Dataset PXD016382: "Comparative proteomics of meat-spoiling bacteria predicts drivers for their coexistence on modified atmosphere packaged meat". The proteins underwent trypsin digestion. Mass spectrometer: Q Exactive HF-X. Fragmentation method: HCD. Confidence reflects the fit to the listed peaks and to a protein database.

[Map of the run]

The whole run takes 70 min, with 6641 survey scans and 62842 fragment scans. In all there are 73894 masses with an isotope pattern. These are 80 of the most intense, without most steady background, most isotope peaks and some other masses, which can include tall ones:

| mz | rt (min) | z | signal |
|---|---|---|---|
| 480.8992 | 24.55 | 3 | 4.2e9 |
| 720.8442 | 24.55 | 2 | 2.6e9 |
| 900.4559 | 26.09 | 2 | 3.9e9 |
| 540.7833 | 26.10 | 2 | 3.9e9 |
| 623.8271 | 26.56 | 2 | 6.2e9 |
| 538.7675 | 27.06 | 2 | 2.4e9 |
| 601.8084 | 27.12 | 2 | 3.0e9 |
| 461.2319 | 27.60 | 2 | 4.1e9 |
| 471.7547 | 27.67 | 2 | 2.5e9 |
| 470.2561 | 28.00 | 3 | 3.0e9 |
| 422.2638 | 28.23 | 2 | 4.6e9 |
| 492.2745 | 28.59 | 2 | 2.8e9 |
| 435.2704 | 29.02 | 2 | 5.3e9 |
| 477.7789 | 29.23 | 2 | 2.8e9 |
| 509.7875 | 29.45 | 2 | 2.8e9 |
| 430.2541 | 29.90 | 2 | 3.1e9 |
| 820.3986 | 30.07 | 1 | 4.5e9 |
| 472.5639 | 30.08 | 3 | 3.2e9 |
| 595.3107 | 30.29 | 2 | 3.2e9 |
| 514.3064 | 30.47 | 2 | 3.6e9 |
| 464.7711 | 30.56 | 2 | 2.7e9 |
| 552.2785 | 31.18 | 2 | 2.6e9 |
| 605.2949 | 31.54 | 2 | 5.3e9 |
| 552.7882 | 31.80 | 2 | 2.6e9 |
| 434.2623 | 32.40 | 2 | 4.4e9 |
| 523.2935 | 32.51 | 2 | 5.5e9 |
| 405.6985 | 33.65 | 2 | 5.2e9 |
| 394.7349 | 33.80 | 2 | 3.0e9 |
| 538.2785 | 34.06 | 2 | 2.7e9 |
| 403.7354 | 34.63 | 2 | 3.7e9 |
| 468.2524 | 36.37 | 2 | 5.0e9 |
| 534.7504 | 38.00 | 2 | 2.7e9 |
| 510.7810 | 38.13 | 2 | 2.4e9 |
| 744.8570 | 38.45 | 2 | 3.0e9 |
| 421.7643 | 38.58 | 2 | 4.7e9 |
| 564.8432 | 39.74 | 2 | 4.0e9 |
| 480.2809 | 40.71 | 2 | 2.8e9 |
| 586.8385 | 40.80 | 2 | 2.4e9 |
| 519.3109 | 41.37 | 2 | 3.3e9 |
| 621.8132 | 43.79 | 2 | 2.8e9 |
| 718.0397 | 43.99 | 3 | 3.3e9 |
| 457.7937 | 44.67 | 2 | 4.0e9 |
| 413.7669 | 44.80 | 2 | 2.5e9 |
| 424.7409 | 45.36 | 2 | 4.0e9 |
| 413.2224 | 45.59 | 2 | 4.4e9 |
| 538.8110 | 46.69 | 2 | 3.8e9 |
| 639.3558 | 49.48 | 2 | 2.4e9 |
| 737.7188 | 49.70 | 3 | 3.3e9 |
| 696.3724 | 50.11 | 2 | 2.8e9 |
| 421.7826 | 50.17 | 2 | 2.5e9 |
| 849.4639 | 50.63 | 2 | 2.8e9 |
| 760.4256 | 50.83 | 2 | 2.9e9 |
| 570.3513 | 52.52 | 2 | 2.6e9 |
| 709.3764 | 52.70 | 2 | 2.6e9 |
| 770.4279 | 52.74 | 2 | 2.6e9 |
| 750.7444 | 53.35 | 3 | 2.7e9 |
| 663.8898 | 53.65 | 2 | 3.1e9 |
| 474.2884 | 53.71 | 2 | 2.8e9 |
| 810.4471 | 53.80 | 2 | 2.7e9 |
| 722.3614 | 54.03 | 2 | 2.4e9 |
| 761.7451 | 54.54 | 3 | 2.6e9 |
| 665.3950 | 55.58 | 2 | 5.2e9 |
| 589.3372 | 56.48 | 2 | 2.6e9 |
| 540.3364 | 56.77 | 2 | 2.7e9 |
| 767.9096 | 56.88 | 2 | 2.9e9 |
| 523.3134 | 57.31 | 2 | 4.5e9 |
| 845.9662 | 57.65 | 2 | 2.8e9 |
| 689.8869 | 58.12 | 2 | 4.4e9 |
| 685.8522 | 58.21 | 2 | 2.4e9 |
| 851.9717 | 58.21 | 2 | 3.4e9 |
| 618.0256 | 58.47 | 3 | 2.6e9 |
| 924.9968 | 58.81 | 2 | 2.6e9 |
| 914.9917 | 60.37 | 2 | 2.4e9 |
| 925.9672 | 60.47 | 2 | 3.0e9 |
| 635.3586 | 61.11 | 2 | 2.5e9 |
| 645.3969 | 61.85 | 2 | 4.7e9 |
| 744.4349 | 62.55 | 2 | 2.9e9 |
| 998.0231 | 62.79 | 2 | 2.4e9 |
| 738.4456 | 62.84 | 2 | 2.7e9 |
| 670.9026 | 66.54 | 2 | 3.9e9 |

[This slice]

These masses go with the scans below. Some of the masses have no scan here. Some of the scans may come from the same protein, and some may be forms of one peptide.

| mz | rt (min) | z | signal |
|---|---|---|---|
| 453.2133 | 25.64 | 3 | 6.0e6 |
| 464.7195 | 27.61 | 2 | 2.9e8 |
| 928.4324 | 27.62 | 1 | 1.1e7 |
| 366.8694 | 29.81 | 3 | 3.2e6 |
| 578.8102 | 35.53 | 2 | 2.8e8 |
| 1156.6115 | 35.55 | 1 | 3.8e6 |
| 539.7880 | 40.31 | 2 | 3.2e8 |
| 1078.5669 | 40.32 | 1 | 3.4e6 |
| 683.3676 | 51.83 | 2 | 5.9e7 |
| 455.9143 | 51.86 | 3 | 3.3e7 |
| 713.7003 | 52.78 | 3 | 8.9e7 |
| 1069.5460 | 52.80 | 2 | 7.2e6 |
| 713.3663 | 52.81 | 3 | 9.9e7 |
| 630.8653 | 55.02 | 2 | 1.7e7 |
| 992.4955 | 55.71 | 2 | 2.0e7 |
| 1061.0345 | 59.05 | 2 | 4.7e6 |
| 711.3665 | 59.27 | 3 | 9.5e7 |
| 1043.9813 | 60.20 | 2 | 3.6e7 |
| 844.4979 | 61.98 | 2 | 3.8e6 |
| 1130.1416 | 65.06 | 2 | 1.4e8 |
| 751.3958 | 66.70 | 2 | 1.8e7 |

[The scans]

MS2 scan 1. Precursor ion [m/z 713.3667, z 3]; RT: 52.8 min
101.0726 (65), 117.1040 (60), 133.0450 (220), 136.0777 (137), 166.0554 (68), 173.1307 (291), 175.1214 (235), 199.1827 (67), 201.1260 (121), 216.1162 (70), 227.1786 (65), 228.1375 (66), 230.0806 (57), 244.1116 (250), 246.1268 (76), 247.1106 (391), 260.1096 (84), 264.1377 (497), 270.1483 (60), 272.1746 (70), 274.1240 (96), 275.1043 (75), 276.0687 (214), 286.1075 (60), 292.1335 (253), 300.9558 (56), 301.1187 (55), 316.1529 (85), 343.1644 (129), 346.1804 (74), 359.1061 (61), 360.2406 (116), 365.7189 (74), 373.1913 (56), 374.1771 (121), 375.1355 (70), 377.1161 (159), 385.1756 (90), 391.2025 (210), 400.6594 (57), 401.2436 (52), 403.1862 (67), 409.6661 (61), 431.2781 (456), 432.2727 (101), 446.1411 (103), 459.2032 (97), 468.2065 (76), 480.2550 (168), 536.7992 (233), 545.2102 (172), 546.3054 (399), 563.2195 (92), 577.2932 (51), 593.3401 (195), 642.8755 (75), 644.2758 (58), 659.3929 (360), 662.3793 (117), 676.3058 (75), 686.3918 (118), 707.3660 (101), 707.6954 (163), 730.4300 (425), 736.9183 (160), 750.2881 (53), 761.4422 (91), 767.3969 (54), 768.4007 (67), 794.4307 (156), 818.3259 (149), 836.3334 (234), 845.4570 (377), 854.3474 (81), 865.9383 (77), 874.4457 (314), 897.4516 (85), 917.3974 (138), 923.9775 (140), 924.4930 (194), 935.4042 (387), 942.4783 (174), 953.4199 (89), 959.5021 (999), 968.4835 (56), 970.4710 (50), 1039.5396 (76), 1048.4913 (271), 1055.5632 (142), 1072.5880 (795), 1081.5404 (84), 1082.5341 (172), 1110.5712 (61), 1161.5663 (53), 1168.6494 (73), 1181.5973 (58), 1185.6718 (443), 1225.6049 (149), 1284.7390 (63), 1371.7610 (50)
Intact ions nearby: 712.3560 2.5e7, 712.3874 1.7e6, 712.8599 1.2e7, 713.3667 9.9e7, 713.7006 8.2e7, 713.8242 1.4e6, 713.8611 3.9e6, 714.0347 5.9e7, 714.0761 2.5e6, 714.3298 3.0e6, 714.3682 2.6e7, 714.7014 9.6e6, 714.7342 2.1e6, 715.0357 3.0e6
Identified fragments:
  101.0726 a1+
  133.0450 imm. C(cam)
  136.0777 imm. Y
  175.1214 y1+
  199.1827 int(IL-CO)
  227.1786 int(IL)
  228.1375 int(LN)
  230.0806 int(ND)
  260.1096 int(VC[+57.0215])
  264.1377 a2+
  274.1240 b2-H2O+
  275.1043 b2-NH3+
  276.0687 int(C[+57.0215]D)
  292.1335 b2+
  301.1187 int(NDA)
  343.1644 int(LND)
  359.1061 int(C[+57.0215]DT-H2O)
  360.2406 y3+
  365.7189 y7++
  373.1913 b3-H2O+
  374.1771 b3-NH3+
  375.1355 int(VC[+57.0215]D)
  377.1161 int(C[+57.0215]DT)
  391.2025 b3+
  401.2436 int(TSVI)
  403.1862 int(DTSV)
  431.2781 y4+
  480.2550 y9++
  536.7992 y10++
  546.3054 y5+
  593.3401 y11++
  642.8755 y12++
  659.3929 y6+
  686.3918 y13++
  707.3660 prec-H2O+++
  707.6954 prec-NH3+++
  730.4300 y7+
  736.9183 y14++
  750.2881 b6-NH3+
  794.4307 y15++
  836.3334 b7-H2O+
  845.4570 y8+
  854.3474 b7+
  865.9383 y16-NH3++
  874.4457 y16++
  923.9775 y17++
  935.4042 b8-H2O+
  942.4783 y9-NH3+
  953.4199 b8+
  959.5021 y9+
  1048.4913 b9-H2O+
  1055.5632 y10-NH3+
  1072.5880 y10+
  1161.5663 b10-H2O+
  1168.6494 y11-NH3+
  1185.6718 y11+
  1284.7390 y12+
Putative peptide: QYVC[+57.0215]DTSVILNDALDAGKR
Confidence: 0.99
Next best: nothing close
From: Adenylosuccinate synthetase (purA, A0AAW9K7M9)
Probably co-isolated: SIDADYVMVTVGR [z=2] - b2+ 201.1260, b3+ 316.1529, y7+ 761.4422, y9+ 1039.5396, y10+ 1110.5712, y11+ 1225.6049

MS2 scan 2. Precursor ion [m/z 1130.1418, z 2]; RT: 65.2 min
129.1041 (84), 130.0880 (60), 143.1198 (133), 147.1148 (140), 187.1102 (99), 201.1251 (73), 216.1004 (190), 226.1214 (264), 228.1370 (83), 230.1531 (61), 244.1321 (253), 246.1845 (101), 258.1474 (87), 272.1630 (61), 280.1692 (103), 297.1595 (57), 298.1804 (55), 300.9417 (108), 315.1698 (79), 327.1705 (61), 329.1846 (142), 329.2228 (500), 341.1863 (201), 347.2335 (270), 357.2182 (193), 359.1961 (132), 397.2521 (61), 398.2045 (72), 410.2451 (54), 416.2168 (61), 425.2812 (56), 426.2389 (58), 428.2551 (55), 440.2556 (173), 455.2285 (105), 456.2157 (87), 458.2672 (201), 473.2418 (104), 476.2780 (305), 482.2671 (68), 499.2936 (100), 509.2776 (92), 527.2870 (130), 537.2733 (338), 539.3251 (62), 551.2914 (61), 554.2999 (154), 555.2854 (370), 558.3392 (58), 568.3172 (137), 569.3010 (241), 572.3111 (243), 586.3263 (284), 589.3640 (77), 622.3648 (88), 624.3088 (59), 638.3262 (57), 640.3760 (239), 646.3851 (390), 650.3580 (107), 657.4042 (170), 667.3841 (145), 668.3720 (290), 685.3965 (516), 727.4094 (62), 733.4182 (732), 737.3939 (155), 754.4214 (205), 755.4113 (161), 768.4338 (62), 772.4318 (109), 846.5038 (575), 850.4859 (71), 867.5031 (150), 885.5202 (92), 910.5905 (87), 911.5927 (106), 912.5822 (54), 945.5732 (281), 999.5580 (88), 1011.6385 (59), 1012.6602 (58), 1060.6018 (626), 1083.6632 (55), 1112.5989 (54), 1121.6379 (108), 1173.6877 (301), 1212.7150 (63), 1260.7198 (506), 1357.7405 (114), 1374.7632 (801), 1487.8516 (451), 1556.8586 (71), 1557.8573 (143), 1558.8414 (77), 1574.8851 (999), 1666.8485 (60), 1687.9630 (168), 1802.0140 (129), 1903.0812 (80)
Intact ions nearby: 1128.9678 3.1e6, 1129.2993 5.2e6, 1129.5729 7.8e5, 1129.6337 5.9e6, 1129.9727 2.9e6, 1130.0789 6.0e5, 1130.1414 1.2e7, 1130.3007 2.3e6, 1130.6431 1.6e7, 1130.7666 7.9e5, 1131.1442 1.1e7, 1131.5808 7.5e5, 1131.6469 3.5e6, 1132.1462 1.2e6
Identified fragments:
  129.1041 y1-H2O+
  130.0880 y1-NH3+
  147.1148 y1+
  187.1102 b2+
  201.1251 int(LS)
  216.1004 int(TN)
  226.1214 b3-H2O+
  228.1370 int(NL)
  244.1321 b3+
  246.1845 y2+
  258.1474 int(SGI)
  272.1630 int(GIT)
  297.1595 int(NLS-H2O)
  315.1698 int(NLS)
  329.1846 int(ITN)
  329.2228 y3-H2O+
  347.2335 y3+
  357.2182 b4+
  359.1961 int(SGIT)
  416.2168 int(TNLS)
  428.2551 int(NLSL)
  440.2556 b5-H2O+
  458.2672 b5+
  476.2780 y4+
  554.2999 b6-H2O+
  555.2854 b6-NH3+
  572.3111 b6+
  589.3640 y5+
  646.3851 y6+
  657.4042 a7+
  667.3841 b7-H2O+
  668.3720 b7-NH3+
  685.3965 b7+
  733.4182 y7+
  754.4214 b8-H2O+
  772.4318 b8+
  846.5038 y8+
  867.5031 b9-H2O+
  885.5202 b9+
  945.5732 y9+
  999.5580 b10+
  1060.6018 y10+
  1173.6877 y11+
  1260.7198 y12+
  1357.7405 y13-NH3+
  1374.7632 y13+
  1487.8516 y14+
  1557.8573 y15-NH3+
  1574.8851 y15+
  1687.9630 y16+
  1802.0140 y17+
Putative peptide: VSGITNLSLNSIDVLSGLETVK
Confidence: 0.99
Next best: nothing close
From: Adenylosuccinate synthetase (purA, A0AAW9K7M9)

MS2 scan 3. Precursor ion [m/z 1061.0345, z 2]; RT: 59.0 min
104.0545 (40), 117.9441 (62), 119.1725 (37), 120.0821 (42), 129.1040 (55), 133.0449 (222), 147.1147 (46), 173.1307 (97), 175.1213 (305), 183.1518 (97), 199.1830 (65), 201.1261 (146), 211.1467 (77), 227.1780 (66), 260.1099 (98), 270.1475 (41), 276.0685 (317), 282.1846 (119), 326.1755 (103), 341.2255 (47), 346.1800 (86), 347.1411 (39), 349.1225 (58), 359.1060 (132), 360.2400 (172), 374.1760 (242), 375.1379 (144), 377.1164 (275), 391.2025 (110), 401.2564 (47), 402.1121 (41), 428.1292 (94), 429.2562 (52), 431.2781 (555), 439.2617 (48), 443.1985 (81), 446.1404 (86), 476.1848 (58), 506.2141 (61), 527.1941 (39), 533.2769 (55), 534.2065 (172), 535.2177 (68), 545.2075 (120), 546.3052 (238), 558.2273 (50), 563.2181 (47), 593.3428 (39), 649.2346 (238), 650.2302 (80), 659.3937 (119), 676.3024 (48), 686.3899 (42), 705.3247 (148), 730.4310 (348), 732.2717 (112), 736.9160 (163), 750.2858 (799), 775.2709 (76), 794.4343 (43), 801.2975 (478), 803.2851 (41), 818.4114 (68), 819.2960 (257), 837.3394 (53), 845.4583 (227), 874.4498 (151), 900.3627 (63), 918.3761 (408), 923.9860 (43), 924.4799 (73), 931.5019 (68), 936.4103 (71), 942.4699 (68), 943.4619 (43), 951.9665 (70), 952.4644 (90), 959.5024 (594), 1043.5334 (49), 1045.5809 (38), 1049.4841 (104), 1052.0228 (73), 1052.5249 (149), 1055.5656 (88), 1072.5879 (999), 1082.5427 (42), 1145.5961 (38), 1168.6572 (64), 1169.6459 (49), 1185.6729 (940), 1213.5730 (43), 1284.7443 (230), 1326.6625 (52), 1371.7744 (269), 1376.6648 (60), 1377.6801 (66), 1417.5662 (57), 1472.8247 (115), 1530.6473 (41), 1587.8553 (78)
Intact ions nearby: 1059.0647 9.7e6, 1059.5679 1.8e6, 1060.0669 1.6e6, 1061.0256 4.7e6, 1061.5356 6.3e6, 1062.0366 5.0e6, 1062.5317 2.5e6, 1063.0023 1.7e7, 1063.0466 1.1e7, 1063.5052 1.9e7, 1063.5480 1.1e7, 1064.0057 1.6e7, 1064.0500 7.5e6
Against scan 1, this peptide measures about 17.02 Da lighter. The peaks in common include scan 1's y11+, y11++, y12+, y13++, y14++, y15++, y16++ and y17++. Shifted by that mass: that scan's b3+ to 374.1760.
Identified fragments:
  133.0449 imm. C(cam)
  175.1213 y1+
  199.1830 int(IL-CO)
  227.1780 int(IL)
  260.1099 int(VC[+57.0215])
  276.0685 int(C[+57.0215]D)
  341.2255 int(ILN)
  346.1800 a3+
  359.1060 int(C[+57.0215]DT-H2O)
  360.2400 y3+
  374.1760 b3+
  375.1379 int(VC[+57.0215]D)
  377.1164 int(C[+57.0215]DT)
  431.2781 y4+
  476.1848 int(VC[+57.0215]DT)
  506.2141 a4+
  534.2065 b4+
  546.3052 y5+
  593.3428 y11++
  649.2346 b5+
  659.3937 y6+
  686.3899 y13++
  730.4310 y7+
  732.2717 b6-H2O+
  736.9160 y14++
  750.2858 b6+
  794.4343 y15++
  845.4583 y8+
  874.4498 y16++
  918.3761 b8-H2O+
  923.9860 y17++
  924.4799 y17++ isotope
  942.4699 y9-NH3+
  959.5024 y9+
  1052.0228 prec-H2O++
  1052.5249 prec-NH3++
  1055.5656 y10-NH3+
  1072.5879 y10+
  1168.6572 y11-NH3+
  1185.6729 y11+
  1284.7443 y12+
  1371.7744 y13+
  1472.8247 y14+
  1587.8553 y15+
Putative peptide: [-17.0265]-QYVC[+57.0215]DTSVILNDALDAGKR
Confidence: 0.99
Next best: nothing close
From: Adenylosuccinate synthetase (purA, A0AAW9K7M9)

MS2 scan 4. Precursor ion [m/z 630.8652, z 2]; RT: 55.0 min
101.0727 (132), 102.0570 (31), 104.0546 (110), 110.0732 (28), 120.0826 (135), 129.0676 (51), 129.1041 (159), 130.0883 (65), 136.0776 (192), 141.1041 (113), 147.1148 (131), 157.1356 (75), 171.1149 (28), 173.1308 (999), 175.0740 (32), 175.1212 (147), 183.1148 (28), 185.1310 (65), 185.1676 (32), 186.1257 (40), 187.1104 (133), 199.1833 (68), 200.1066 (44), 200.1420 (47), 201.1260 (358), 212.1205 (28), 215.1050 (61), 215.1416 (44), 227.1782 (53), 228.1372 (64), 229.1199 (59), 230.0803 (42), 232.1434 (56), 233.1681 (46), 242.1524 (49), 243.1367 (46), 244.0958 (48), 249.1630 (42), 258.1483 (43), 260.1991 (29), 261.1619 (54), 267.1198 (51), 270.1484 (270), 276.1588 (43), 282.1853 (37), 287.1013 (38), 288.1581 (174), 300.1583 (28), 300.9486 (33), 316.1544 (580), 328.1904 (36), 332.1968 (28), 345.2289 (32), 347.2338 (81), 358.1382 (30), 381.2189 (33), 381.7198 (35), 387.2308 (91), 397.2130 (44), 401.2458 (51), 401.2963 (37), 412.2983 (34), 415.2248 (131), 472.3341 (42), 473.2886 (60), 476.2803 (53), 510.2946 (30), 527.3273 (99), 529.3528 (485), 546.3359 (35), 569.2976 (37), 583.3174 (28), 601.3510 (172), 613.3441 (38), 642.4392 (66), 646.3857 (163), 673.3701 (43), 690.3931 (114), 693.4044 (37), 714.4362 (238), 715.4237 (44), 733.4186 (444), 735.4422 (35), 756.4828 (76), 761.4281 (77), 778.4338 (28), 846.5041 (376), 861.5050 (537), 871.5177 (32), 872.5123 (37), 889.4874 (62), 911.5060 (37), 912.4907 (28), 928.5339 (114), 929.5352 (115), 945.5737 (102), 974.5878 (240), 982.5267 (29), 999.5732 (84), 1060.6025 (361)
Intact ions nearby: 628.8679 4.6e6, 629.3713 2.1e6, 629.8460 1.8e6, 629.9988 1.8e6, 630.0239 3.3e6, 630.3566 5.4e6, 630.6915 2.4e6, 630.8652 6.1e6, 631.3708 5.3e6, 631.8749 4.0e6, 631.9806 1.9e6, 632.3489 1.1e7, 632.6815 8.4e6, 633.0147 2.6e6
Against scan 2, the neutral mass is about 998.55 Da lighter. The peaks in common include that scan's y1+, y3+, y4+, y6+, y7+, y8+, y9+ and y10+.
Identified fragments:
  102.0570 imm. E
  129.1041 y1-H2O+
  130.0883 y1-NH3+
  147.1148 y1+
  171.1149 int(GL)
  173.1308 a2+
  183.1148 b2-H2O+
  187.1104 int(DV-CO)
  201.1260 b2+
  215.1050 int(DV)
  215.1416 int(LE-CO)
  229.1199 int(ID)
  243.1367 int(LE)
  258.1483 int(LSG)
  288.1581 a3+
  300.1583 int(GLE)
  316.1544 b3+
  328.1904 int(IDV)
  347.2338 y3+
  387.2308 a4+
  397.2130 b4-H2O+
  415.2248 b4+
  473.2886 y9++
  476.2803 y4+
  510.2946 b5-H2O+
  646.3857 y6+
  733.4186 y7+
  846.5041 y8+
  945.5737 y9+
  1060.6025 y10+
Putative peptide: SIDVLSGLETVK
Confidence: 0.99
Next best: nothing close
From: Adenylosuccinate synthetase (purA, A0AAW9K7M9)

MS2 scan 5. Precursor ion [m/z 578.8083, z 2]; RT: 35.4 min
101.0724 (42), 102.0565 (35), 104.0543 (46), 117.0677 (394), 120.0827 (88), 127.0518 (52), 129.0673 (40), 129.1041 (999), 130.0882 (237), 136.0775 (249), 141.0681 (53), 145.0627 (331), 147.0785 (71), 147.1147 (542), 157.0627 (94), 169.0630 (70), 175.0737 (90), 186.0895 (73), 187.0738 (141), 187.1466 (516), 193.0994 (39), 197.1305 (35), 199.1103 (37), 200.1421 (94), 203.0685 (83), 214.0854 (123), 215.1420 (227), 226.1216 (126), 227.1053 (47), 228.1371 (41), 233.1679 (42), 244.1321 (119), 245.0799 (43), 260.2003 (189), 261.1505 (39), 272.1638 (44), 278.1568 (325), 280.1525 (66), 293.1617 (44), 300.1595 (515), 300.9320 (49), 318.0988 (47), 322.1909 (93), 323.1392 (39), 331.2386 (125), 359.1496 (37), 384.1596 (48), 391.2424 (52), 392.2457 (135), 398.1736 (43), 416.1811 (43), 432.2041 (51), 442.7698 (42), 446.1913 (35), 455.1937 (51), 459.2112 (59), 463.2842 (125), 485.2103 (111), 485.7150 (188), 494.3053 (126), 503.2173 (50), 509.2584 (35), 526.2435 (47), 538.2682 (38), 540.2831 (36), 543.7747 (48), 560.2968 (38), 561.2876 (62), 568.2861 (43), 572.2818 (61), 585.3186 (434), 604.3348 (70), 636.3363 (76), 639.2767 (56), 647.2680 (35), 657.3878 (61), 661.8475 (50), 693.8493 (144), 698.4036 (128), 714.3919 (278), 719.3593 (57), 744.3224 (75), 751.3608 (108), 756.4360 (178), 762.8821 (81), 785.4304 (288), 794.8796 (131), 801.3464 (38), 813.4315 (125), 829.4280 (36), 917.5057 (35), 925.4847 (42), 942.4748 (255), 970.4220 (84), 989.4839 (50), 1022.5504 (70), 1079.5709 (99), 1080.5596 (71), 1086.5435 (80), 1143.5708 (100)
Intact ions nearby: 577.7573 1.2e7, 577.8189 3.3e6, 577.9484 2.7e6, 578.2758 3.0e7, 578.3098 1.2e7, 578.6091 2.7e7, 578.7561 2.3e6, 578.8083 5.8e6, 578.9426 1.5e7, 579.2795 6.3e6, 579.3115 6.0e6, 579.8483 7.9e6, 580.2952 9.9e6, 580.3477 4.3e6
Identified fragments:
  101.0724 imm. Q
  102.0565 imm. E
  187.1466 a2+
  197.1305 b2-H2O+
  215.1420 b2+
  293.1617 y5++
  459.2112 b4+
  568.2861 y5-NH3+
  585.3186 y5+
  698.4036 y6+
  813.4315 y7+
  942.4748 y8+
Putative peptide: TLEDLPQNAR
Confidence: 0.90
Next best: nothing close
From: Adenylosuccinate synthetase (purA, A0AAW9K7M9)
Probably co-isolated: GSSDDKGPGM[+15.9949]AGYYALK [z=3] - b2+ 145.0627, y1+ 147.1147, y2+ 260.2003, y3+ 331.2386, y4+ 494.3053, b7+ 647.2680, y6+ 714.3919, b8+ 744.3224, y7+ 785.4304, b9+ 801.3464, y9+ 989.4839, y10+ 1086.5435, y11+ 1143.5708

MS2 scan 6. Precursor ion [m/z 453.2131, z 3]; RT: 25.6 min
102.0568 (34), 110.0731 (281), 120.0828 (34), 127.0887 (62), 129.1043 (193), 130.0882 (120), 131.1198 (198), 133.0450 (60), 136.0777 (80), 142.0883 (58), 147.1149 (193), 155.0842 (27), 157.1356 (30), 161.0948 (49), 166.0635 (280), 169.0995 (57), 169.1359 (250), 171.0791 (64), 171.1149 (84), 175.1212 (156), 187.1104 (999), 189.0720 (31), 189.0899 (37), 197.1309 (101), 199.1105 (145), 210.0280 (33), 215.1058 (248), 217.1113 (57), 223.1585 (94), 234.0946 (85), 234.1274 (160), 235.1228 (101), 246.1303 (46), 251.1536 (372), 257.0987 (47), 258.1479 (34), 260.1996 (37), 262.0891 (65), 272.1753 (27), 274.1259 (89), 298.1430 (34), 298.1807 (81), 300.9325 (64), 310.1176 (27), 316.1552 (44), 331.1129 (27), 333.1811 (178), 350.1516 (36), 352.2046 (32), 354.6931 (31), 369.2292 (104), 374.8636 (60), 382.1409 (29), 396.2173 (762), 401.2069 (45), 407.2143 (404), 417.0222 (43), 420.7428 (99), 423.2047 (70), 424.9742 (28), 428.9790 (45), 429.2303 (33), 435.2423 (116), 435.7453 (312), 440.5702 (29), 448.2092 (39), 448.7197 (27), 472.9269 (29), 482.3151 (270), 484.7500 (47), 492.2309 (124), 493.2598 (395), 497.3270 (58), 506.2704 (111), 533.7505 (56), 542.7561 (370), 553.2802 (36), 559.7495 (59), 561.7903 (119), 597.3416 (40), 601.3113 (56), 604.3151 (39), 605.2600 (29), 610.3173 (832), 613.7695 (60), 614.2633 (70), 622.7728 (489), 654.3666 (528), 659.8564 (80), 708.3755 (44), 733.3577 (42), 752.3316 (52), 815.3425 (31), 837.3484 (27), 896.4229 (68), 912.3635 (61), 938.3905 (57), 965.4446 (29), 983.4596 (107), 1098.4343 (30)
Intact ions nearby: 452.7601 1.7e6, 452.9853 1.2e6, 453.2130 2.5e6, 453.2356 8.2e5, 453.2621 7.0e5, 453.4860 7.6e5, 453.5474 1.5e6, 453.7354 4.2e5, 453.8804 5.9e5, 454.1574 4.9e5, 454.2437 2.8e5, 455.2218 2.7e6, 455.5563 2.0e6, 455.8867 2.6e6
Identified fragments:
  102.0568 imm. E
  129.1043 y1-H2O+
  130.0882 y1-NH3+
  133.0450 imm. C(cam)
  136.0777 imm. Y
  147.1149 y1+
  246.1303 a2+
  258.1479 y2-H2O+
  274.1259 b2+
  316.1552 y3-NH3+
  333.1811 y3+
  448.2092 y4+
  448.7197 y7++
  492.2309 y8++
  533.7505 y9-H2O++
  542.7561 y9++
  604.3151 y5+
  613.7695 y10-H2O++
  614.2633 y10-NH3++
  622.7728 y10++
  733.3577 y6+
  896.4229 y7+
  965.4446 y8-H2O+
  983.4596 y8+
Putative peptide: IC[+57.0215]TSYERN[+0.9840]GEK
Confidence: 0.99
Next best: nothing close
From: Adenylosuccinate synthetase (purA, A0AAW9K7M9)

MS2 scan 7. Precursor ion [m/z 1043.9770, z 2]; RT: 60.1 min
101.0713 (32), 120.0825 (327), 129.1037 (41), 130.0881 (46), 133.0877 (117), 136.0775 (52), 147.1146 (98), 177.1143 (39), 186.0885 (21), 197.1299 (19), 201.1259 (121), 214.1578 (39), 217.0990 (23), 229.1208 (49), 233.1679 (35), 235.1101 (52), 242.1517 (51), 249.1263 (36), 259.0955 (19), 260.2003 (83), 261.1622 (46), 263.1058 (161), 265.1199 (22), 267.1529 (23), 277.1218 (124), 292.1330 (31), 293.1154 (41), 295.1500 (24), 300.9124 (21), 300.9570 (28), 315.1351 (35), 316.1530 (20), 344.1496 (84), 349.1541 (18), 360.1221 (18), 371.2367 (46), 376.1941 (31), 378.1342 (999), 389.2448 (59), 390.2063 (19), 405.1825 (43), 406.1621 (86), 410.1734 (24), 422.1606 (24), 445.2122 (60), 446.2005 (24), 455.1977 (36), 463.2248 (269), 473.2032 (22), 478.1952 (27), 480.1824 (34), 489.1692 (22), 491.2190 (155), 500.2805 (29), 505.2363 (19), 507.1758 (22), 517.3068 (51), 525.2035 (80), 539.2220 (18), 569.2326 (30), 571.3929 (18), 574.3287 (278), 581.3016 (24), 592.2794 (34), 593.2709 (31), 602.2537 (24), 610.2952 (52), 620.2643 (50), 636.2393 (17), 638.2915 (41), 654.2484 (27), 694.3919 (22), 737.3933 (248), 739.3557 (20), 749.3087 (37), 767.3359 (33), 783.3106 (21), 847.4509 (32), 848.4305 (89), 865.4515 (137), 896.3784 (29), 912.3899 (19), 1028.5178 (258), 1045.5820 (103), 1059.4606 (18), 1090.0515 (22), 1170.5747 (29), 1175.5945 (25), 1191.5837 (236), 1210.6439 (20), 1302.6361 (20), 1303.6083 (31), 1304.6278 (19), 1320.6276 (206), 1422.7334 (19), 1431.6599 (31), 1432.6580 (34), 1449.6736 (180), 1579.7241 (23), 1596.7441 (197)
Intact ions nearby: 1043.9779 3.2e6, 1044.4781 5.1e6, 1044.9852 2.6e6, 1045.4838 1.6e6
Identified fragments:
  101.0713 imm. Q
  120.0825 imm. F
  129.1037 y1-H2O+
  130.0881 y1-NH3+
  136.0775 imm. Y
  147.1146 y1+
  186.0885 int(GQ)
  201.1259 int(DI-CO)
  229.1208 int(DI)
  233.1679 int(IF-CO)
  235.1101 a2+
  249.1263 int(FE-CO)
  259.0955 int(EE)
  260.2003 y2+
  261.1622 int(IF)
  263.1058 b2+
  265.1199 int(EY-CO)
  277.1218 int(FE)
  292.1330 int(YQ)
  293.1154 int(EY)
  315.1351 int(GQE)
  344.1496 int(DDI)
  349.1541 int(QYG)
  360.1221 b3-H2O+
  371.2367 y3-H2O+
  376.1941 int(DIF)
  378.1342 b3+
  389.2448 y3+
  390.2063 int(IFE)
  422.1606 int(EEY)
  455.1977 int(YYQ)
  463.2248 a4+
  491.2190 b4+
  500.2805 y4-NH3+
  505.2363 int(DIFE)
  517.3068 y4+
  569.2326 int(FEEY)
  574.3287 y5+
  610.2952 a5+
  638.2915 b5+
  737.3933 y6+
  767.3359 b6+
  848.4305 y7-NH3+
  865.4515 y7+
  896.3784 b7+
  1028.5178 y8+
  1191.5837 y9+
  1303.6083 y10-NH3+
  1320.6276 y10+
  1431.6599 y11-H2O+
  1432.6580 y11-NH3+
  1449.6736 y11+
  1579.7241 y12-NH3+
  1596.7441 y12+
Putative peptide: FDDIFEEYYQYGQELK
Confidence: 0.90
Next best: nothing close
From: Adenylosuccinate synthetase (purA, A0AAW9K7M9)

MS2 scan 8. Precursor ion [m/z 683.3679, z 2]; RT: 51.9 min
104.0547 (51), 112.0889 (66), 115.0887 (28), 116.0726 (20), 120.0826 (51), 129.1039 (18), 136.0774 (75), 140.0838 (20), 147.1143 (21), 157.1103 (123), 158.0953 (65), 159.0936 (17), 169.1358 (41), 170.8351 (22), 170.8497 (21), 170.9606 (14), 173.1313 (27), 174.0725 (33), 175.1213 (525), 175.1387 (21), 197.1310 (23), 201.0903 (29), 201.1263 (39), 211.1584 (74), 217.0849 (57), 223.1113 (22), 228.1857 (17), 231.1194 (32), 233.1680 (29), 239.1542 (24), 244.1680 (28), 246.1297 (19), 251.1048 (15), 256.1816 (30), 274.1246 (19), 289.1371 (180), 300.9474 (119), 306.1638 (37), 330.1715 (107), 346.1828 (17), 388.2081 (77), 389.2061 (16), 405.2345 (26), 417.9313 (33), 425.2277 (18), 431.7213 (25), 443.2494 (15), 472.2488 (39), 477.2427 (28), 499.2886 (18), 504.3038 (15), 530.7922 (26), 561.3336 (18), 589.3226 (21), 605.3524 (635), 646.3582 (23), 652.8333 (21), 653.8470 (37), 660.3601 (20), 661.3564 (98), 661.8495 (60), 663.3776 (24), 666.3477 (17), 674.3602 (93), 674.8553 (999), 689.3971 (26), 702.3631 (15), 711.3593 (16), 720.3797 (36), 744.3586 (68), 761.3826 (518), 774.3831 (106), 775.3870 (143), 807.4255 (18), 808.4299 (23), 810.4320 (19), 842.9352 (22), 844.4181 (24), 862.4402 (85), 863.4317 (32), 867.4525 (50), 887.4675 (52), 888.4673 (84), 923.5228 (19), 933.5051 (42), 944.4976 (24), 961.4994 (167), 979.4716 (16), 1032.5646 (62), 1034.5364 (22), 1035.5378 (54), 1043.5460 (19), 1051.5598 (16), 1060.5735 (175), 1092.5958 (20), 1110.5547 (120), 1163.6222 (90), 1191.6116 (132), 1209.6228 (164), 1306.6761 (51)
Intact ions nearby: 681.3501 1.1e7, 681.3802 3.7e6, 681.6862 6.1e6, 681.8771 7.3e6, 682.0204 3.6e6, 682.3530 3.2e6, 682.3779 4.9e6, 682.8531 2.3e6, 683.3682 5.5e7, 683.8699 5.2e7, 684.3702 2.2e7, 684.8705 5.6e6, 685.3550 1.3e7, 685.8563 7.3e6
Identified fragments:
  104.0547 imm. M
  112.0889 imm. R-NH3
  120.0826 imm. F
  157.1103 y1-H2O+
  158.0953 y1-NH3+
  159.0936 imm. W
  173.1313 int(TV-CO)
  175.1213 y1+
  201.1263 int(TV)
  228.1857 a2+
  231.1194 int(VM)
  239.1542 b2-NH3+
  256.1816 b2+
  289.1371 y2-NH3+
  306.1638 y2+
  388.2081 y3-NH3+
  405.2345 y3+
  425.2277 y7-H2O++
  431.7213 b7++
  472.2488 b8-H2O++
  499.2886 b4+
  504.3038 y4+
  530.7922 b9++
  605.3524 y5+
  646.3582 b5+
  674.3602 prec-H2O++
  674.8553 prec-NH3++
  702.3631 y6-H2O+
  720.3797 y6+
  744.3586 b6-NH3+
  761.3826 b6+
  844.4181 b7-H2O+
  862.4402 b7+
  867.4525 y7+
  933.5051 a8+
  961.4994 b8+
  1043.5460 b9-NH3+
  1060.5735 b9+
  1110.5547 y9+
  1163.6222 a10+
  1191.6116 b10+
  1209.6228 y10+
Putative peptide: RVGWFDTVVMR
Confidence: 0.99
Next best: nothing close
From: Adenylosuccinate synthetase (purA, A0AAW9K7M9)
Probably co-isolated: TDLFIGENALDR [z=2] - b2+ 217.0849, b3+ 330.1715, b4+ 477.2427, y7+ 774.3831, y8+ 887.4675, y9+ 1034.5364

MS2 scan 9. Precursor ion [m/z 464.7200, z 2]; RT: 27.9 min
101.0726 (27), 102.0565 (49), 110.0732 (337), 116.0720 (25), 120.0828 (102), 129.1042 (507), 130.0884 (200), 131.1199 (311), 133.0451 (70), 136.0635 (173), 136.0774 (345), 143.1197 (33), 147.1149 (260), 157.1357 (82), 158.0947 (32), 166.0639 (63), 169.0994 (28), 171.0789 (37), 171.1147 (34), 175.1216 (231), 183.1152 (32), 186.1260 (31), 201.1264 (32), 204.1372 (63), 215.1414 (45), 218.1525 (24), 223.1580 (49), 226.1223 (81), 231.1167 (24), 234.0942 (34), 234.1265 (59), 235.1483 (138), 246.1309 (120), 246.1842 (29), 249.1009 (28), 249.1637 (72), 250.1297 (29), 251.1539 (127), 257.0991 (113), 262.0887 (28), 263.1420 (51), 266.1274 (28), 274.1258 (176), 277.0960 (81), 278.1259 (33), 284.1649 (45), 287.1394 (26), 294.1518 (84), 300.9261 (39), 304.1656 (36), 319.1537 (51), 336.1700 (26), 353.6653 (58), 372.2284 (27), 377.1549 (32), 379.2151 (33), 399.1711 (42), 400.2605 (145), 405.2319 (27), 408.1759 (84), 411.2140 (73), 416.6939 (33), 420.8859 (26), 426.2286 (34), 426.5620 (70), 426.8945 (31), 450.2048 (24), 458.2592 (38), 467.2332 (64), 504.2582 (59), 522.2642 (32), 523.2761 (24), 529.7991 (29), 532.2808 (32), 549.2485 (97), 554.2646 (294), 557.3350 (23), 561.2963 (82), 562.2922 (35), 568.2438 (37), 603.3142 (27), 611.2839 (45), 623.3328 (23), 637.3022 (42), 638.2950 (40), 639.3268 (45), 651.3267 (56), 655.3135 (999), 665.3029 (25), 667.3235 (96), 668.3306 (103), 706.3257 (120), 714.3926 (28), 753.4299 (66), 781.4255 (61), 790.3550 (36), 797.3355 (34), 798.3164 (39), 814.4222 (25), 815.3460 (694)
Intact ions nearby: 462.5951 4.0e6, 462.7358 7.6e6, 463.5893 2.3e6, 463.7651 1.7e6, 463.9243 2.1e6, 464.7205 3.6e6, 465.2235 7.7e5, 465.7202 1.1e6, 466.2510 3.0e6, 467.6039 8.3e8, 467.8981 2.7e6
Relative to scan 6, the neutral mass is about 429.19 Da lighter. The peaks in common include that scan's b2+. Moved by the same mass, divided by the ion's charge: scan 6's y5+ to 175.1216 (y1+ here), y6+ to 304.1656 (y2+ here), y7+ to 467.2332 (y3+ here), y8+ to 554.2646 (y4+ here), y10++ to 408.1759 (y6++ here).
Identified fragments:
  102.0565 imm. E
  133.0451 imm. C(cam)
  136.0774 imm. Y
  158.0947 y1-NH3+
  175.1216 y1+
  246.1309 a2+
  274.1258 b2+
  287.1394 y2-NH3+
  304.1656 y2+
  319.1537 y5-H2O++
  399.1711 y6-H2O++
  408.1759 y6++
  450.2048 y3-NH3+
  467.2332 y3+
  554.2646 y4+
  637.3022 y5-H2O+
  655.3135 y5+
  797.3355 y6-H2O+
  798.3164 y6-NH3+
  815.3460 y6+
Putative peptide: IC[+57.0215]TSYER
Confidence: 0.99
Next best: nothing close
From: Adenylosuccinate synthetase (purA, A0AAW9K7M9)

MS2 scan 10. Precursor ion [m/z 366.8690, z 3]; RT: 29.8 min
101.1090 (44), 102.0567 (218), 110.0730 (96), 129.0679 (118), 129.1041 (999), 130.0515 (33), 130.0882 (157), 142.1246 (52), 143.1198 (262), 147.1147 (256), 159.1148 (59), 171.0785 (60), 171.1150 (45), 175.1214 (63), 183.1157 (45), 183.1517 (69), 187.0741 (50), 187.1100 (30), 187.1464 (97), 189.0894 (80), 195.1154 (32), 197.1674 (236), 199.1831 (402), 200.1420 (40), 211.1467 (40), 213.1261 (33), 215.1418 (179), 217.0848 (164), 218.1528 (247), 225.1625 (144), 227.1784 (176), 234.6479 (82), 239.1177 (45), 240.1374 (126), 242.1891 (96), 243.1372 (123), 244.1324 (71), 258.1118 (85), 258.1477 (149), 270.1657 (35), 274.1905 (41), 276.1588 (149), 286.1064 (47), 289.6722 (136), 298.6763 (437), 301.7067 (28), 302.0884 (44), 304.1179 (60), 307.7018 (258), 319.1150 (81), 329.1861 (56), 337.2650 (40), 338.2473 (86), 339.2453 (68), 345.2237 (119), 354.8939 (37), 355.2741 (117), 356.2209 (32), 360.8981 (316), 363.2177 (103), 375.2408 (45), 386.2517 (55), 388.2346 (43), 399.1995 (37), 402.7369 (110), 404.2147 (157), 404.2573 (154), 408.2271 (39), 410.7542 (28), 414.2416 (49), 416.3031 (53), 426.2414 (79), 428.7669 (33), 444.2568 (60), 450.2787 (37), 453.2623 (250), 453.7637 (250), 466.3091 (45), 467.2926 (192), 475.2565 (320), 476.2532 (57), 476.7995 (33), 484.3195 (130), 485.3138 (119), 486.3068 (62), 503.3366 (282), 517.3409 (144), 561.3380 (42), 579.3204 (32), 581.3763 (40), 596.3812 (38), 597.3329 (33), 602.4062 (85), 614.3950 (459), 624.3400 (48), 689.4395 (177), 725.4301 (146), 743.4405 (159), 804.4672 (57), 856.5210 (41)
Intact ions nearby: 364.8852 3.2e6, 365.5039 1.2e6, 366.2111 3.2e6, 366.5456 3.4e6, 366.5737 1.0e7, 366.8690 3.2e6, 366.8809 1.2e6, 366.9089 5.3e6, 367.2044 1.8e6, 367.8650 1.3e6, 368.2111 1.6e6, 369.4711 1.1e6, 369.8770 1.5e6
Identified fragments:
  101.1090 imm. K
  102.0567 imm. E
  129.1041 y1-H2O+
  130.0882 y1-NH3+
  143.1198 a2+
  147.1147 y1+
  171.1150 b2+
  200.1420 y2-H2O+
  218.1528 y2+
  329.1861 y3-H2O+
  404.2147 y4+
  414.2416 b4+
  475.2565 y5+
  624.3400 b6+
Putative peptide: GLKDE[-18.0106]VAGEAK
Confidence: 0.30
Next best: GLKD[-18.0106]EVAGEAK (0.05)
Same sequence; the site is what is uncertain.
From: CsbD family protein (RAK27_09160, A0AAW9JYW7), if the peptide is right

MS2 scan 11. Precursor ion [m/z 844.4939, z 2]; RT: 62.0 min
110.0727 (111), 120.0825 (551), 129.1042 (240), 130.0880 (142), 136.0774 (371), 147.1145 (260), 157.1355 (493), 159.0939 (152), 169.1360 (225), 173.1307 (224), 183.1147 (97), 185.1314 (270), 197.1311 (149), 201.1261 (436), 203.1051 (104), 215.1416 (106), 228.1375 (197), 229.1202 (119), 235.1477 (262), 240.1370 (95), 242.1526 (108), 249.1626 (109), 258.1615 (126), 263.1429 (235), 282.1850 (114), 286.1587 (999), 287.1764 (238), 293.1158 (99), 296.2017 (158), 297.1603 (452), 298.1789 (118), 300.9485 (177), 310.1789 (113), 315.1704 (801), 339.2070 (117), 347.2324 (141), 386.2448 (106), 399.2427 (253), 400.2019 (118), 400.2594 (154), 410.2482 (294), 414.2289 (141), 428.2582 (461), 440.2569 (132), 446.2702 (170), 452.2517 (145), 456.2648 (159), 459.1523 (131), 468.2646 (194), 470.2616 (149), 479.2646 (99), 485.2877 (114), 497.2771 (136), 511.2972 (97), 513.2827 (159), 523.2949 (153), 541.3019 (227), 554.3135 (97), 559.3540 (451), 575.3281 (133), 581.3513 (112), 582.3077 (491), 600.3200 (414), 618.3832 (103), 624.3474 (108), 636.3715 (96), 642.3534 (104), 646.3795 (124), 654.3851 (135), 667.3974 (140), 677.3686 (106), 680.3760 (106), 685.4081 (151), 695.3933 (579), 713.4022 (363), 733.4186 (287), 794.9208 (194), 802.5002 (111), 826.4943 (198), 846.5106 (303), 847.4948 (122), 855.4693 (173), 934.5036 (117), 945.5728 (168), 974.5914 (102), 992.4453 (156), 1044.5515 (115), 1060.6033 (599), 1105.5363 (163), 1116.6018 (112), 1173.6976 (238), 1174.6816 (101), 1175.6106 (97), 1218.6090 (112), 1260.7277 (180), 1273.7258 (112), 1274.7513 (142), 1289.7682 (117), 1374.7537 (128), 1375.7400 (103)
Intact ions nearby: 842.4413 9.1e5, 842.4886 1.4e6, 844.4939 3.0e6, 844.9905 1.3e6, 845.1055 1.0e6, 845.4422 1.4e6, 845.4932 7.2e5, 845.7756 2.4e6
Compared with scan 4, the neutral mass is about 427.26 Da heavier. The peaks in common include that scan's y1+, y3+, y6+, y7+, y8+, y9+ and y10+.
Identified fragments:
  129.1042 y1-H2O+
  130.0880 y1-NH3+
  147.1145 y1+
  173.1307 a2+
  183.1147 b2-H2O+
  201.1261 b2+
  296.2017 b3-H2O+
  347.2324 y3+
  400.2594 a4+
  410.2482 b4-H2O+
  428.2582 b4+
  497.2771 b5-H2O+
  646.3795 y6+
  733.4186 y7+
  846.5106 y8+
  945.5728 y9+
  1060.6033 y10+
  1173.6976 y11+
  1260.7277 y12+
  1374.7537 y13+
Putative peptide: LSLNSIDVLSGLETVK
Confidence: 0.99
Next best: nothing close
From: Adenylosuccinate synthetase (purA, A0AAW9K7M9)

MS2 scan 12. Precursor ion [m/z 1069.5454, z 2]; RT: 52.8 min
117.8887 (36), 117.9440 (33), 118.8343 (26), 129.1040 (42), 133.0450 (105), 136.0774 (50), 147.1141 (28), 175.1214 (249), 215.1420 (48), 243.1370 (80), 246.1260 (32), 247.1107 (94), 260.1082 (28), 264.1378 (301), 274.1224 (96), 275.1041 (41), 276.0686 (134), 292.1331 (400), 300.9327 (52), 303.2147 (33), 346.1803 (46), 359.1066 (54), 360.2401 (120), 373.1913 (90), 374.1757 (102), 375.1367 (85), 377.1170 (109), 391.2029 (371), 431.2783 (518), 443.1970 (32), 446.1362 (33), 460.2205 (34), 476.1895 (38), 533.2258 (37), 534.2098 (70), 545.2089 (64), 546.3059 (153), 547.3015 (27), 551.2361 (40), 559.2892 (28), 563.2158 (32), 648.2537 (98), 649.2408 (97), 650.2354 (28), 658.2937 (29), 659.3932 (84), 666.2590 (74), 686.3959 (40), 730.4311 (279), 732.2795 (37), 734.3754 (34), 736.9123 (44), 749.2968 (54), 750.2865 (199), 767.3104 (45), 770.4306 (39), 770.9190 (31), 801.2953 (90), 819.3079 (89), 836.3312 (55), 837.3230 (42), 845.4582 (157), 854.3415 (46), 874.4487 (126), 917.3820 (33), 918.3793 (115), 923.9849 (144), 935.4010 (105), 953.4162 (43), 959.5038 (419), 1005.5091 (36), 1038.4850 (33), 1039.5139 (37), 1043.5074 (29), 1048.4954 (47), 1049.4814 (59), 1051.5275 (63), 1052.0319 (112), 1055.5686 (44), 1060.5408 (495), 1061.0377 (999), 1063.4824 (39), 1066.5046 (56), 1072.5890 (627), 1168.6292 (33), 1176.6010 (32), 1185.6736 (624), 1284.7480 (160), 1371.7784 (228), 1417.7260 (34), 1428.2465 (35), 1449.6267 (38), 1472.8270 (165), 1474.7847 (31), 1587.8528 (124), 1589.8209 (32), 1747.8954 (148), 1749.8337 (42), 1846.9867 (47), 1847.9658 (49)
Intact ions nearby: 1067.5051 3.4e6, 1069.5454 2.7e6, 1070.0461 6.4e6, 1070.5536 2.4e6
Same neutral mass as scan 1, at another charge and at about the same time. The peaks in common include scan 1's y9+, y10+, y11+, y12+, y13++, y14++, y16++ and y17++.
Identified fragments:
  133.0450 imm. C(cam)
  136.0774 imm. Y
  175.1214 y1+
  260.1082 int(VC[+57.0215])
  264.1378 a2+
  274.1224 b2-H2O+
  275.1041 b2-NH3+
  276.0686 int(C[+57.0215]D)
  292.1331 b2+
  303.2147 y2+
  359.1066 int(C[+57.0215]DT-H2O)
  360.2401 y3+
  373.1913 b3-H2O+
  374.1757 b3-NH3+
  375.1367 int(VC[+57.0215]D)
  377.1170 int(C[+57.0215]DT)
  391.2029 b3+
  431.2783 y4+
  476.1895 int(VC[+57.0215]DT)
  533.2258 b4-H2O+
  534.2098 b4-NH3+
  546.3059 y5+
  551.2361 b4+
  648.2537 b5-H2O+
  649.2408 b5-NH3+
  659.3932 y6+
  666.2590 b5+
  686.3959 y13++
  730.4311 y7+
  736.9123 y14++
  749.2968 b6-H2O+
  750.2865 b6-NH3+
  767.3104 b6+
  836.3312 b7-H2O+
  837.3230 b7-NH3+
  845.4582 y8+
  854.3415 b7+
  874.4487 y16++
  923.9849 y17++
  935.4010 b8-H2O+
  953.4162 b8+
  959.5038 y9+
  1005.5091 y18++
  1048.4954 b9-H2O+
  1049.4814 b9-NH3+
  1055.5686 y10-NH3+
  1060.5408 prec-H2O++
  1061.0377 prec-NH3++
  1066.5046 b9+
  1072.5890 y10+
  1185.6736 y11+
  1284.7480 y12+
  1371.7784 y13+
  1472.8270 y14+
  1587.8528 y15+
  1747.8954 y16+
Putative peptide: QYVC[+57.0215]DTSVILNDALDAGKR
Confidence: 0.99
Next best: nothing close
From: Adenylosuccinate synthetase (purA, A0AAW9K7M9)

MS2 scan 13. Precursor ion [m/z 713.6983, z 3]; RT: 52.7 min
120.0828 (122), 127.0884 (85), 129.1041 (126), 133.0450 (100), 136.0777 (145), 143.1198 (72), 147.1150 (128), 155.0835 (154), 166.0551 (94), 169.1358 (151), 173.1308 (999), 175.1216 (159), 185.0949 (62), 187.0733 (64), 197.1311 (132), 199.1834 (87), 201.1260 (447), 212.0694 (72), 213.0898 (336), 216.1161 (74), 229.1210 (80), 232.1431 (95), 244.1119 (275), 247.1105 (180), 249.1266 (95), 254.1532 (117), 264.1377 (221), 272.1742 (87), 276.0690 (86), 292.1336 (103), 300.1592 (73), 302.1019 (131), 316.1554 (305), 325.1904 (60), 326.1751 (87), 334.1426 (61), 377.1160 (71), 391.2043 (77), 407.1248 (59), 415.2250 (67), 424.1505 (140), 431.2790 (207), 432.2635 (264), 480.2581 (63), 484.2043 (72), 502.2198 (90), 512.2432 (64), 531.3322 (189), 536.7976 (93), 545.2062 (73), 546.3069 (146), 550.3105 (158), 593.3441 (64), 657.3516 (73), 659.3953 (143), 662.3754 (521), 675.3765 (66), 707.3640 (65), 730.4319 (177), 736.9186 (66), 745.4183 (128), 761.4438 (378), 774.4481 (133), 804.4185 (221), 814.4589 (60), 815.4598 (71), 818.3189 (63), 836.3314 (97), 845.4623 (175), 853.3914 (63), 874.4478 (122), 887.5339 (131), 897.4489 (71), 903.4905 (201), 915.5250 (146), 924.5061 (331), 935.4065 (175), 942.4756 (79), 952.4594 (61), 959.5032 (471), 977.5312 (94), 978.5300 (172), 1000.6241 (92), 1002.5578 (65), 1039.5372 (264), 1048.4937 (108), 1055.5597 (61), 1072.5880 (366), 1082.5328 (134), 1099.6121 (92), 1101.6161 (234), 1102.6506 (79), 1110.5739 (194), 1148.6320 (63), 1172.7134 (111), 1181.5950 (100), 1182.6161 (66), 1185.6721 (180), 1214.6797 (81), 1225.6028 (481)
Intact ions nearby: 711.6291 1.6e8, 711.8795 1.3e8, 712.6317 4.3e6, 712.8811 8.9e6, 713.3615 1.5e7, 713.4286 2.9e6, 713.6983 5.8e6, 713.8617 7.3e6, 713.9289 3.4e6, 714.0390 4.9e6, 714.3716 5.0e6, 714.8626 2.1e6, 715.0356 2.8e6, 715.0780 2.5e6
Identified fragments:
  133.0450 imm. C(cam)
  136.0777 imm. Y
  175.1216 y1+
  264.1377 a2+
  292.1336 b2+
  300.1592 int(DAL)
  377.1160 int(C[+57.0215]DT)
  391.2043 b3+
  431.2790 y4+
  480.2581 y9++
  536.7976 y10++
  546.3069 y5+
  593.3441 y11++
  659.3953 y6+
  707.3640 prec-H2O+++
  730.4319 y7+
  736.9186 y14++
  836.3314 b7-H2O+
  845.4623 y8+
  874.4478 y16++
  935.4065 b8-H2O+
  942.4756 y9-NH3+
  959.5032 y9+
  1048.4937 b9-H2O+
  1055.5597 y10-NH3+
  1072.5880 y10+
  1185.6721 y11+
Putative peptide: QYVC[+57.0215]DTSVILNDALDAGKR isolated at M+1
Confidence: 0.99
Next best: nothing close
From: Adenylosuccinate synthetase (purA, A0AAW9K7M9)

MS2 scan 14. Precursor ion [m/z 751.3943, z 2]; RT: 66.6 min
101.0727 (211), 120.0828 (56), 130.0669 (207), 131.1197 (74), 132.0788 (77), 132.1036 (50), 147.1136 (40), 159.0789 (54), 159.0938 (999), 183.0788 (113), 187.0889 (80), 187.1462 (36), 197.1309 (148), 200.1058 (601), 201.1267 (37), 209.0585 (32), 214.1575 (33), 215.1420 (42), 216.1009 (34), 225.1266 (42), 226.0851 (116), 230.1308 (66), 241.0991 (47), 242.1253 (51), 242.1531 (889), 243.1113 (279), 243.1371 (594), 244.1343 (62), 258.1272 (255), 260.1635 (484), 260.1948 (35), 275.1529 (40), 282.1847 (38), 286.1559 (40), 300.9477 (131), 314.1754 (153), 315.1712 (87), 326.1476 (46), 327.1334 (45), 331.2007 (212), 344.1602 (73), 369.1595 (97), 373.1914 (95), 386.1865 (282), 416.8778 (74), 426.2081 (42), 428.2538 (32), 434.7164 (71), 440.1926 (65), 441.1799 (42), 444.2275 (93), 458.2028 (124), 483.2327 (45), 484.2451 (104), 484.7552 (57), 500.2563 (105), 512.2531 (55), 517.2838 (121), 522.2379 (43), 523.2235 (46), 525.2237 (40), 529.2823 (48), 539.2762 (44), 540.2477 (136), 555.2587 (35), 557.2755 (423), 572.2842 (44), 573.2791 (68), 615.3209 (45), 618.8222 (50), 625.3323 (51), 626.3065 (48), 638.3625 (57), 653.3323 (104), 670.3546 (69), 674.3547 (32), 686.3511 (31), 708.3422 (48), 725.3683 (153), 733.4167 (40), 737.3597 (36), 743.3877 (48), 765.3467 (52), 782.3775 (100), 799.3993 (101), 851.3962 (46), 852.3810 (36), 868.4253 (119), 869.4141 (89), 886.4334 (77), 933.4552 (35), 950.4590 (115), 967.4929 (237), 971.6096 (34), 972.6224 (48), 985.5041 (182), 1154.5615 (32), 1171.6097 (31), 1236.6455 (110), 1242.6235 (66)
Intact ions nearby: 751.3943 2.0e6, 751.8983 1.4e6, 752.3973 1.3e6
Identified fragments:
  101.0727 imm. Q
  132.1036 y1+
  159.0938 imm. W
  200.1058 int(AQ)
  216.1009 int(TN)
  226.0851 b2-NH3+
  230.1308 int(WA-CO)
  242.1531 y2-H2O+
  243.1113 b2+
  243.1371 y2-NH3+
  258.1272 int(WA)
  260.1635 y2+
  286.1559 int(VW)
  314.1754 y3-NH3+
  315.1712 int(TNV)
  326.1476 b3-H2O+
  327.1334 b3-NH3+
  331.2007 y3+
  344.1602 b3+
  373.1914 int(SVW)
  386.1865 int(WAQ)
  428.2538 int(TNVL)
  440.1926 b4-H2O+
  441.1799 b4-NH3+
  444.2275 int(SVWA)
  458.2028 b4+
  500.2563 y4-NH3+
  517.2838 y4+
  540.2477 b5-NH3+
  557.2755 b5+
  653.3323 b6-NH3+
  670.3546 b6+
  686.3511 y6-NH3+
  782.3775 b7-NH3+
  799.3993 b7+
  868.4253 b8-H2O+
  869.4141 b8-NH3+
  886.4334 b8+
  967.4929 b9-H2O+
  985.5041 b9+
  1154.5615 b10-NH3+
  1242.6235 b11+
Putative peptide: NQTNVLESVWAQI
Confidence: 0.99
Next best: nothing close
From: Adenylosuccinate synthetase (purA, A0AAW9K7M9)

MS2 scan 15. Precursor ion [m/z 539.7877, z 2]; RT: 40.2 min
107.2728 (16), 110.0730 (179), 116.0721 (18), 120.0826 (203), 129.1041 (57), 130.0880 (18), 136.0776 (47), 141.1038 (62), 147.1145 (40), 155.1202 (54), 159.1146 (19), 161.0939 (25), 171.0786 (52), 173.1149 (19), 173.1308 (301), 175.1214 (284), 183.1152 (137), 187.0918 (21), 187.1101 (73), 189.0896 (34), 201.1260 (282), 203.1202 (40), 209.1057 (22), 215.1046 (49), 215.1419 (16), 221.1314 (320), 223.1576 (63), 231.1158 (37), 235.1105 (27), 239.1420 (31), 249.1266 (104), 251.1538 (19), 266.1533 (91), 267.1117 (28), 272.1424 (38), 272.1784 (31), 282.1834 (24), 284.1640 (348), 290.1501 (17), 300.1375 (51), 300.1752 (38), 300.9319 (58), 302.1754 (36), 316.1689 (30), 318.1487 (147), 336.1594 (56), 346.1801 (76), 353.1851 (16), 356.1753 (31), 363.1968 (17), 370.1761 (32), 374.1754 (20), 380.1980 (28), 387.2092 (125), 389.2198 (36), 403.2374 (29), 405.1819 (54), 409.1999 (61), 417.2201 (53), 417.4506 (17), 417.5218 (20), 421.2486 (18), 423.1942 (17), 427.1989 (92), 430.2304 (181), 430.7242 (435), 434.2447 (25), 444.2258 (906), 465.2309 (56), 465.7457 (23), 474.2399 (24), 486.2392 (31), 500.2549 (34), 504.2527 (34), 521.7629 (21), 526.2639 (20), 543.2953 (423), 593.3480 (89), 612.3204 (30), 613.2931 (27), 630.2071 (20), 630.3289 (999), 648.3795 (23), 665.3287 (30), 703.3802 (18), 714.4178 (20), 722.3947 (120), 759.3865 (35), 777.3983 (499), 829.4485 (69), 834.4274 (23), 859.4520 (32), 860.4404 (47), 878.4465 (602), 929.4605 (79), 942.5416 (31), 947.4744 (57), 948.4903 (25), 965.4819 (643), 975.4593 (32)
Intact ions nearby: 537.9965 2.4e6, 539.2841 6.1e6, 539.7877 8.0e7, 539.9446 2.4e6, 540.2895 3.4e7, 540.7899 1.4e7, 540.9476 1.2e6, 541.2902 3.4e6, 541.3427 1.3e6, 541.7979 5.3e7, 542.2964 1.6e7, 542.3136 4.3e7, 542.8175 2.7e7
Identified fragments:
  120.0826 imm. F
  159.1146 int(SV-CO)
  161.0939 int(ST-CO)
  171.0786 int(ST-H2O)
  173.1308 a2+
  175.1214 y1+
  183.1152 b2-H2O+
  187.1101 int(SV)
  189.0896 int(ST)
  201.1260 b2+
  221.1314 int(TF-CO)
  231.1158 int(TF-H2O)
  235.1105 int(FS)
  249.1266 int(TF)
  272.1424 y2-H2O+
  284.1640 b3-H2O+
  290.1501 y2+
  302.1754 b3+
  318.1487 int(STF-H2O)
  336.1594 int(STF)
  370.1761 y3-NH3+
  380.1980 y7-H2O++
  423.1942 int(STFS)
  427.1989 y4-NH3+
  430.7242 y8-H2O++
  444.2258 y4+
  474.2399 y9-H2O++
  526.2639 y5-NH3+
  543.2953 y5+
  612.3204 y6-H2O+
  630.3289 y6+
  759.3865 y7-H2O+
  777.3983 y7+
  860.4404 y8-H2O+
  878.4465 y8+
  947.4744 y9-H2O+
  965.4819 y9+
Putative peptide: ISTFSVGPDR
Confidence: 0.99
Next best: nothing close
From: Adenylosuccinate synthetase (purA, A0AAW9K7M9)

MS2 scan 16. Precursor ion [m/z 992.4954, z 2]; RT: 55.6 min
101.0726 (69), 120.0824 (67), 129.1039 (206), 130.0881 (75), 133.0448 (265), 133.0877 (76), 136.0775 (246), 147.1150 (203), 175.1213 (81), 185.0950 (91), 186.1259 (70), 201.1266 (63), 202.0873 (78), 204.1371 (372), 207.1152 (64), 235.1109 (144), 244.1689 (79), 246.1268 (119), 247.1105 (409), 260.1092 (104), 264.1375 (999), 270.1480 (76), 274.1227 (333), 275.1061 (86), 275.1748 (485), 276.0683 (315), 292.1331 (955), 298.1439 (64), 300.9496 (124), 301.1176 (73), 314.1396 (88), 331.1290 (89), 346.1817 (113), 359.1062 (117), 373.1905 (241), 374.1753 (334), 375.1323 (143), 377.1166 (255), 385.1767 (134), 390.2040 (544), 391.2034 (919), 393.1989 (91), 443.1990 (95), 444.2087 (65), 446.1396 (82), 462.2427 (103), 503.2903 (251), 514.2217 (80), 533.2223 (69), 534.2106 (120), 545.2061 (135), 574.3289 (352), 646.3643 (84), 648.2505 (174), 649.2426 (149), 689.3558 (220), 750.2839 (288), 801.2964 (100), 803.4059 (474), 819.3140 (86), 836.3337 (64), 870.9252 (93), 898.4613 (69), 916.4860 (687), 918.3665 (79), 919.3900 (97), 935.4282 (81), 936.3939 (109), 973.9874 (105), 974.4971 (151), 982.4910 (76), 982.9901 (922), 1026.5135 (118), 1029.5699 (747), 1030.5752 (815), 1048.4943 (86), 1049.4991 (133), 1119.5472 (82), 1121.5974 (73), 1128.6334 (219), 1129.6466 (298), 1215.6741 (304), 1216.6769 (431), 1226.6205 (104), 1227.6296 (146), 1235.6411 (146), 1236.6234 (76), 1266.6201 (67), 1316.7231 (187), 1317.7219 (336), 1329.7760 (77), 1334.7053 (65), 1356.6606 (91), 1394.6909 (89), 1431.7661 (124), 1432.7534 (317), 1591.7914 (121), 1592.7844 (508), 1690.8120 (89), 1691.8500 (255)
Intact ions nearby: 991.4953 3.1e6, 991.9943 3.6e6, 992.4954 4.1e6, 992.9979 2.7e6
Identified fragments:
  101.0726 a1+
  129.1039 y1-H2O+
  130.0881 y1-NH3+
  133.0448 imm. C(cam)
  136.0775 imm. Y
  147.1150 y1+
  186.1259 y2-H2O+
  204.1371 y2+
  260.1092 int(VC[+57.0215])
  264.1375 a2+
  274.1227 b2-H2O+
  275.1061 b2-NH3+
  275.1748 y3+
  276.0683 int(C[+57.0215]D)
  292.1331 b2+
  301.1176 int(NDA)
  359.1062 int(C[+57.0215]DT-H2O)
  373.1905 b3-H2O+
  374.1753 b3-NH3+
  377.1166 int(C[+57.0215]DT)
  390.2040 y4+
  391.2034 b3+
  503.2903 y5+
  533.2223 b4-H2O+
  534.2106 b4-NH3+
  574.3289 y6+
  648.2505 b5-H2O+
  649.2426 b5-NH3+
  689.3558 y7+
  750.2839 b6-NH3+
  803.4059 y8+
  836.3337 b7-H2O+
  916.4860 y9+
  936.3939 b8-NH3+
  982.4910 prec-H2O++
  982.9901 prec-H2O++ isotope
  1029.5699 y10+
  1030.5752 y10+ isotope
  1048.4943 b9-H2O+
  1049.4991 b9-H2O+ isotope
  1128.6334 y11+
  1129.6466 y11+ isotope
  1215.6741 y12+
  1216.6769 y12+ isotope
  1316.7231 y13+
  1317.7219 y13+ isotope
  1591.7914 y15+
  1592.7844 b14+
Putative peptide: QYVC[+57.0215]DTSVILNDALDAGK isolated at M+2
Confidence: 0.99
Next best: nothing close
From: Adenylosuccinate synthetase (purA, A0AAW9K7M9)

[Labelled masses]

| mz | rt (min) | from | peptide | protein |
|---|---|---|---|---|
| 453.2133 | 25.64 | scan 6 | IC[+57.0215]TSYERN[+0.9840]GEK | purA |
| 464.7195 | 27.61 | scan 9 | IC[+57.0215]TSYER | purA |
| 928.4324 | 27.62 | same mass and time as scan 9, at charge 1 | IC[+57.0215]TSYER | purA |
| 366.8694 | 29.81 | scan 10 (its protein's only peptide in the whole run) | GLKDE[-18.0106]VAGEAK (only a guess) | CsbD family protein (A0AAW9JYW7), if the peptide is right (rests on one peptide) |
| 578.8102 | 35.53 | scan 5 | TLEDLPQNAR | purA |
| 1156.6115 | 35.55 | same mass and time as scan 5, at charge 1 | TLEDLPQNAR | purA |
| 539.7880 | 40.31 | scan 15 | ISTFSVGPDR | purA |
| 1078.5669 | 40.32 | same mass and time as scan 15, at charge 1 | ISTFSVGPDR | purA |
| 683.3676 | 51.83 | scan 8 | RVGWFDTVVMR | purA |
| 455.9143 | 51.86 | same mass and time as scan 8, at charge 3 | RVGWFDTVVMR | purA |
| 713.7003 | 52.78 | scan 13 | QYVC[+57.0215]DTSVILNDALDAGKR isolated at M+1 | purA |
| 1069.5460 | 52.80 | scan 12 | QYVC[+57.0215]DTSVILNDALDAGKR | purA |
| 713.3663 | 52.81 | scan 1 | QYVC[+57.0215]DTSVILNDALDAGKR | purA |
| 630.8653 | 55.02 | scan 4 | SIDVLSGLETVK | purA |
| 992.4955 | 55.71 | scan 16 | QYVC[+57.0215]DTSVILNDALDAGK isolated at M+2 | purA |
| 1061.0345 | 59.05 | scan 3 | [-17.0265]-QYVC[+57.0215]DTSVILNDALDAGKR | purA |
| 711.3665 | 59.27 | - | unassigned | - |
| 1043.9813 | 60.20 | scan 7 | FDDIFEEYYQYGQELK | purA |
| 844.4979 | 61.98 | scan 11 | LSLNSIDVLSGLETVK | purA |
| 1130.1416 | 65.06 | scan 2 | VSGITNLSLNSIDVLSGLETVK | purA |
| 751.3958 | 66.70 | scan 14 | NQTNVLESVWAQI | purA |

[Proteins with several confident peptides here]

- Scans 1, 2, 3, 4, 5, 6, 7, 8, 9, 11, 12, 13, 14, 15 and 16: 12 peptides of Adenylosuccinate synthetase (purA, A0AAW9K7M9). These scans cover residues 182-216, 305-315, 320-352, 385-394 and 408-430 of its 430 residues.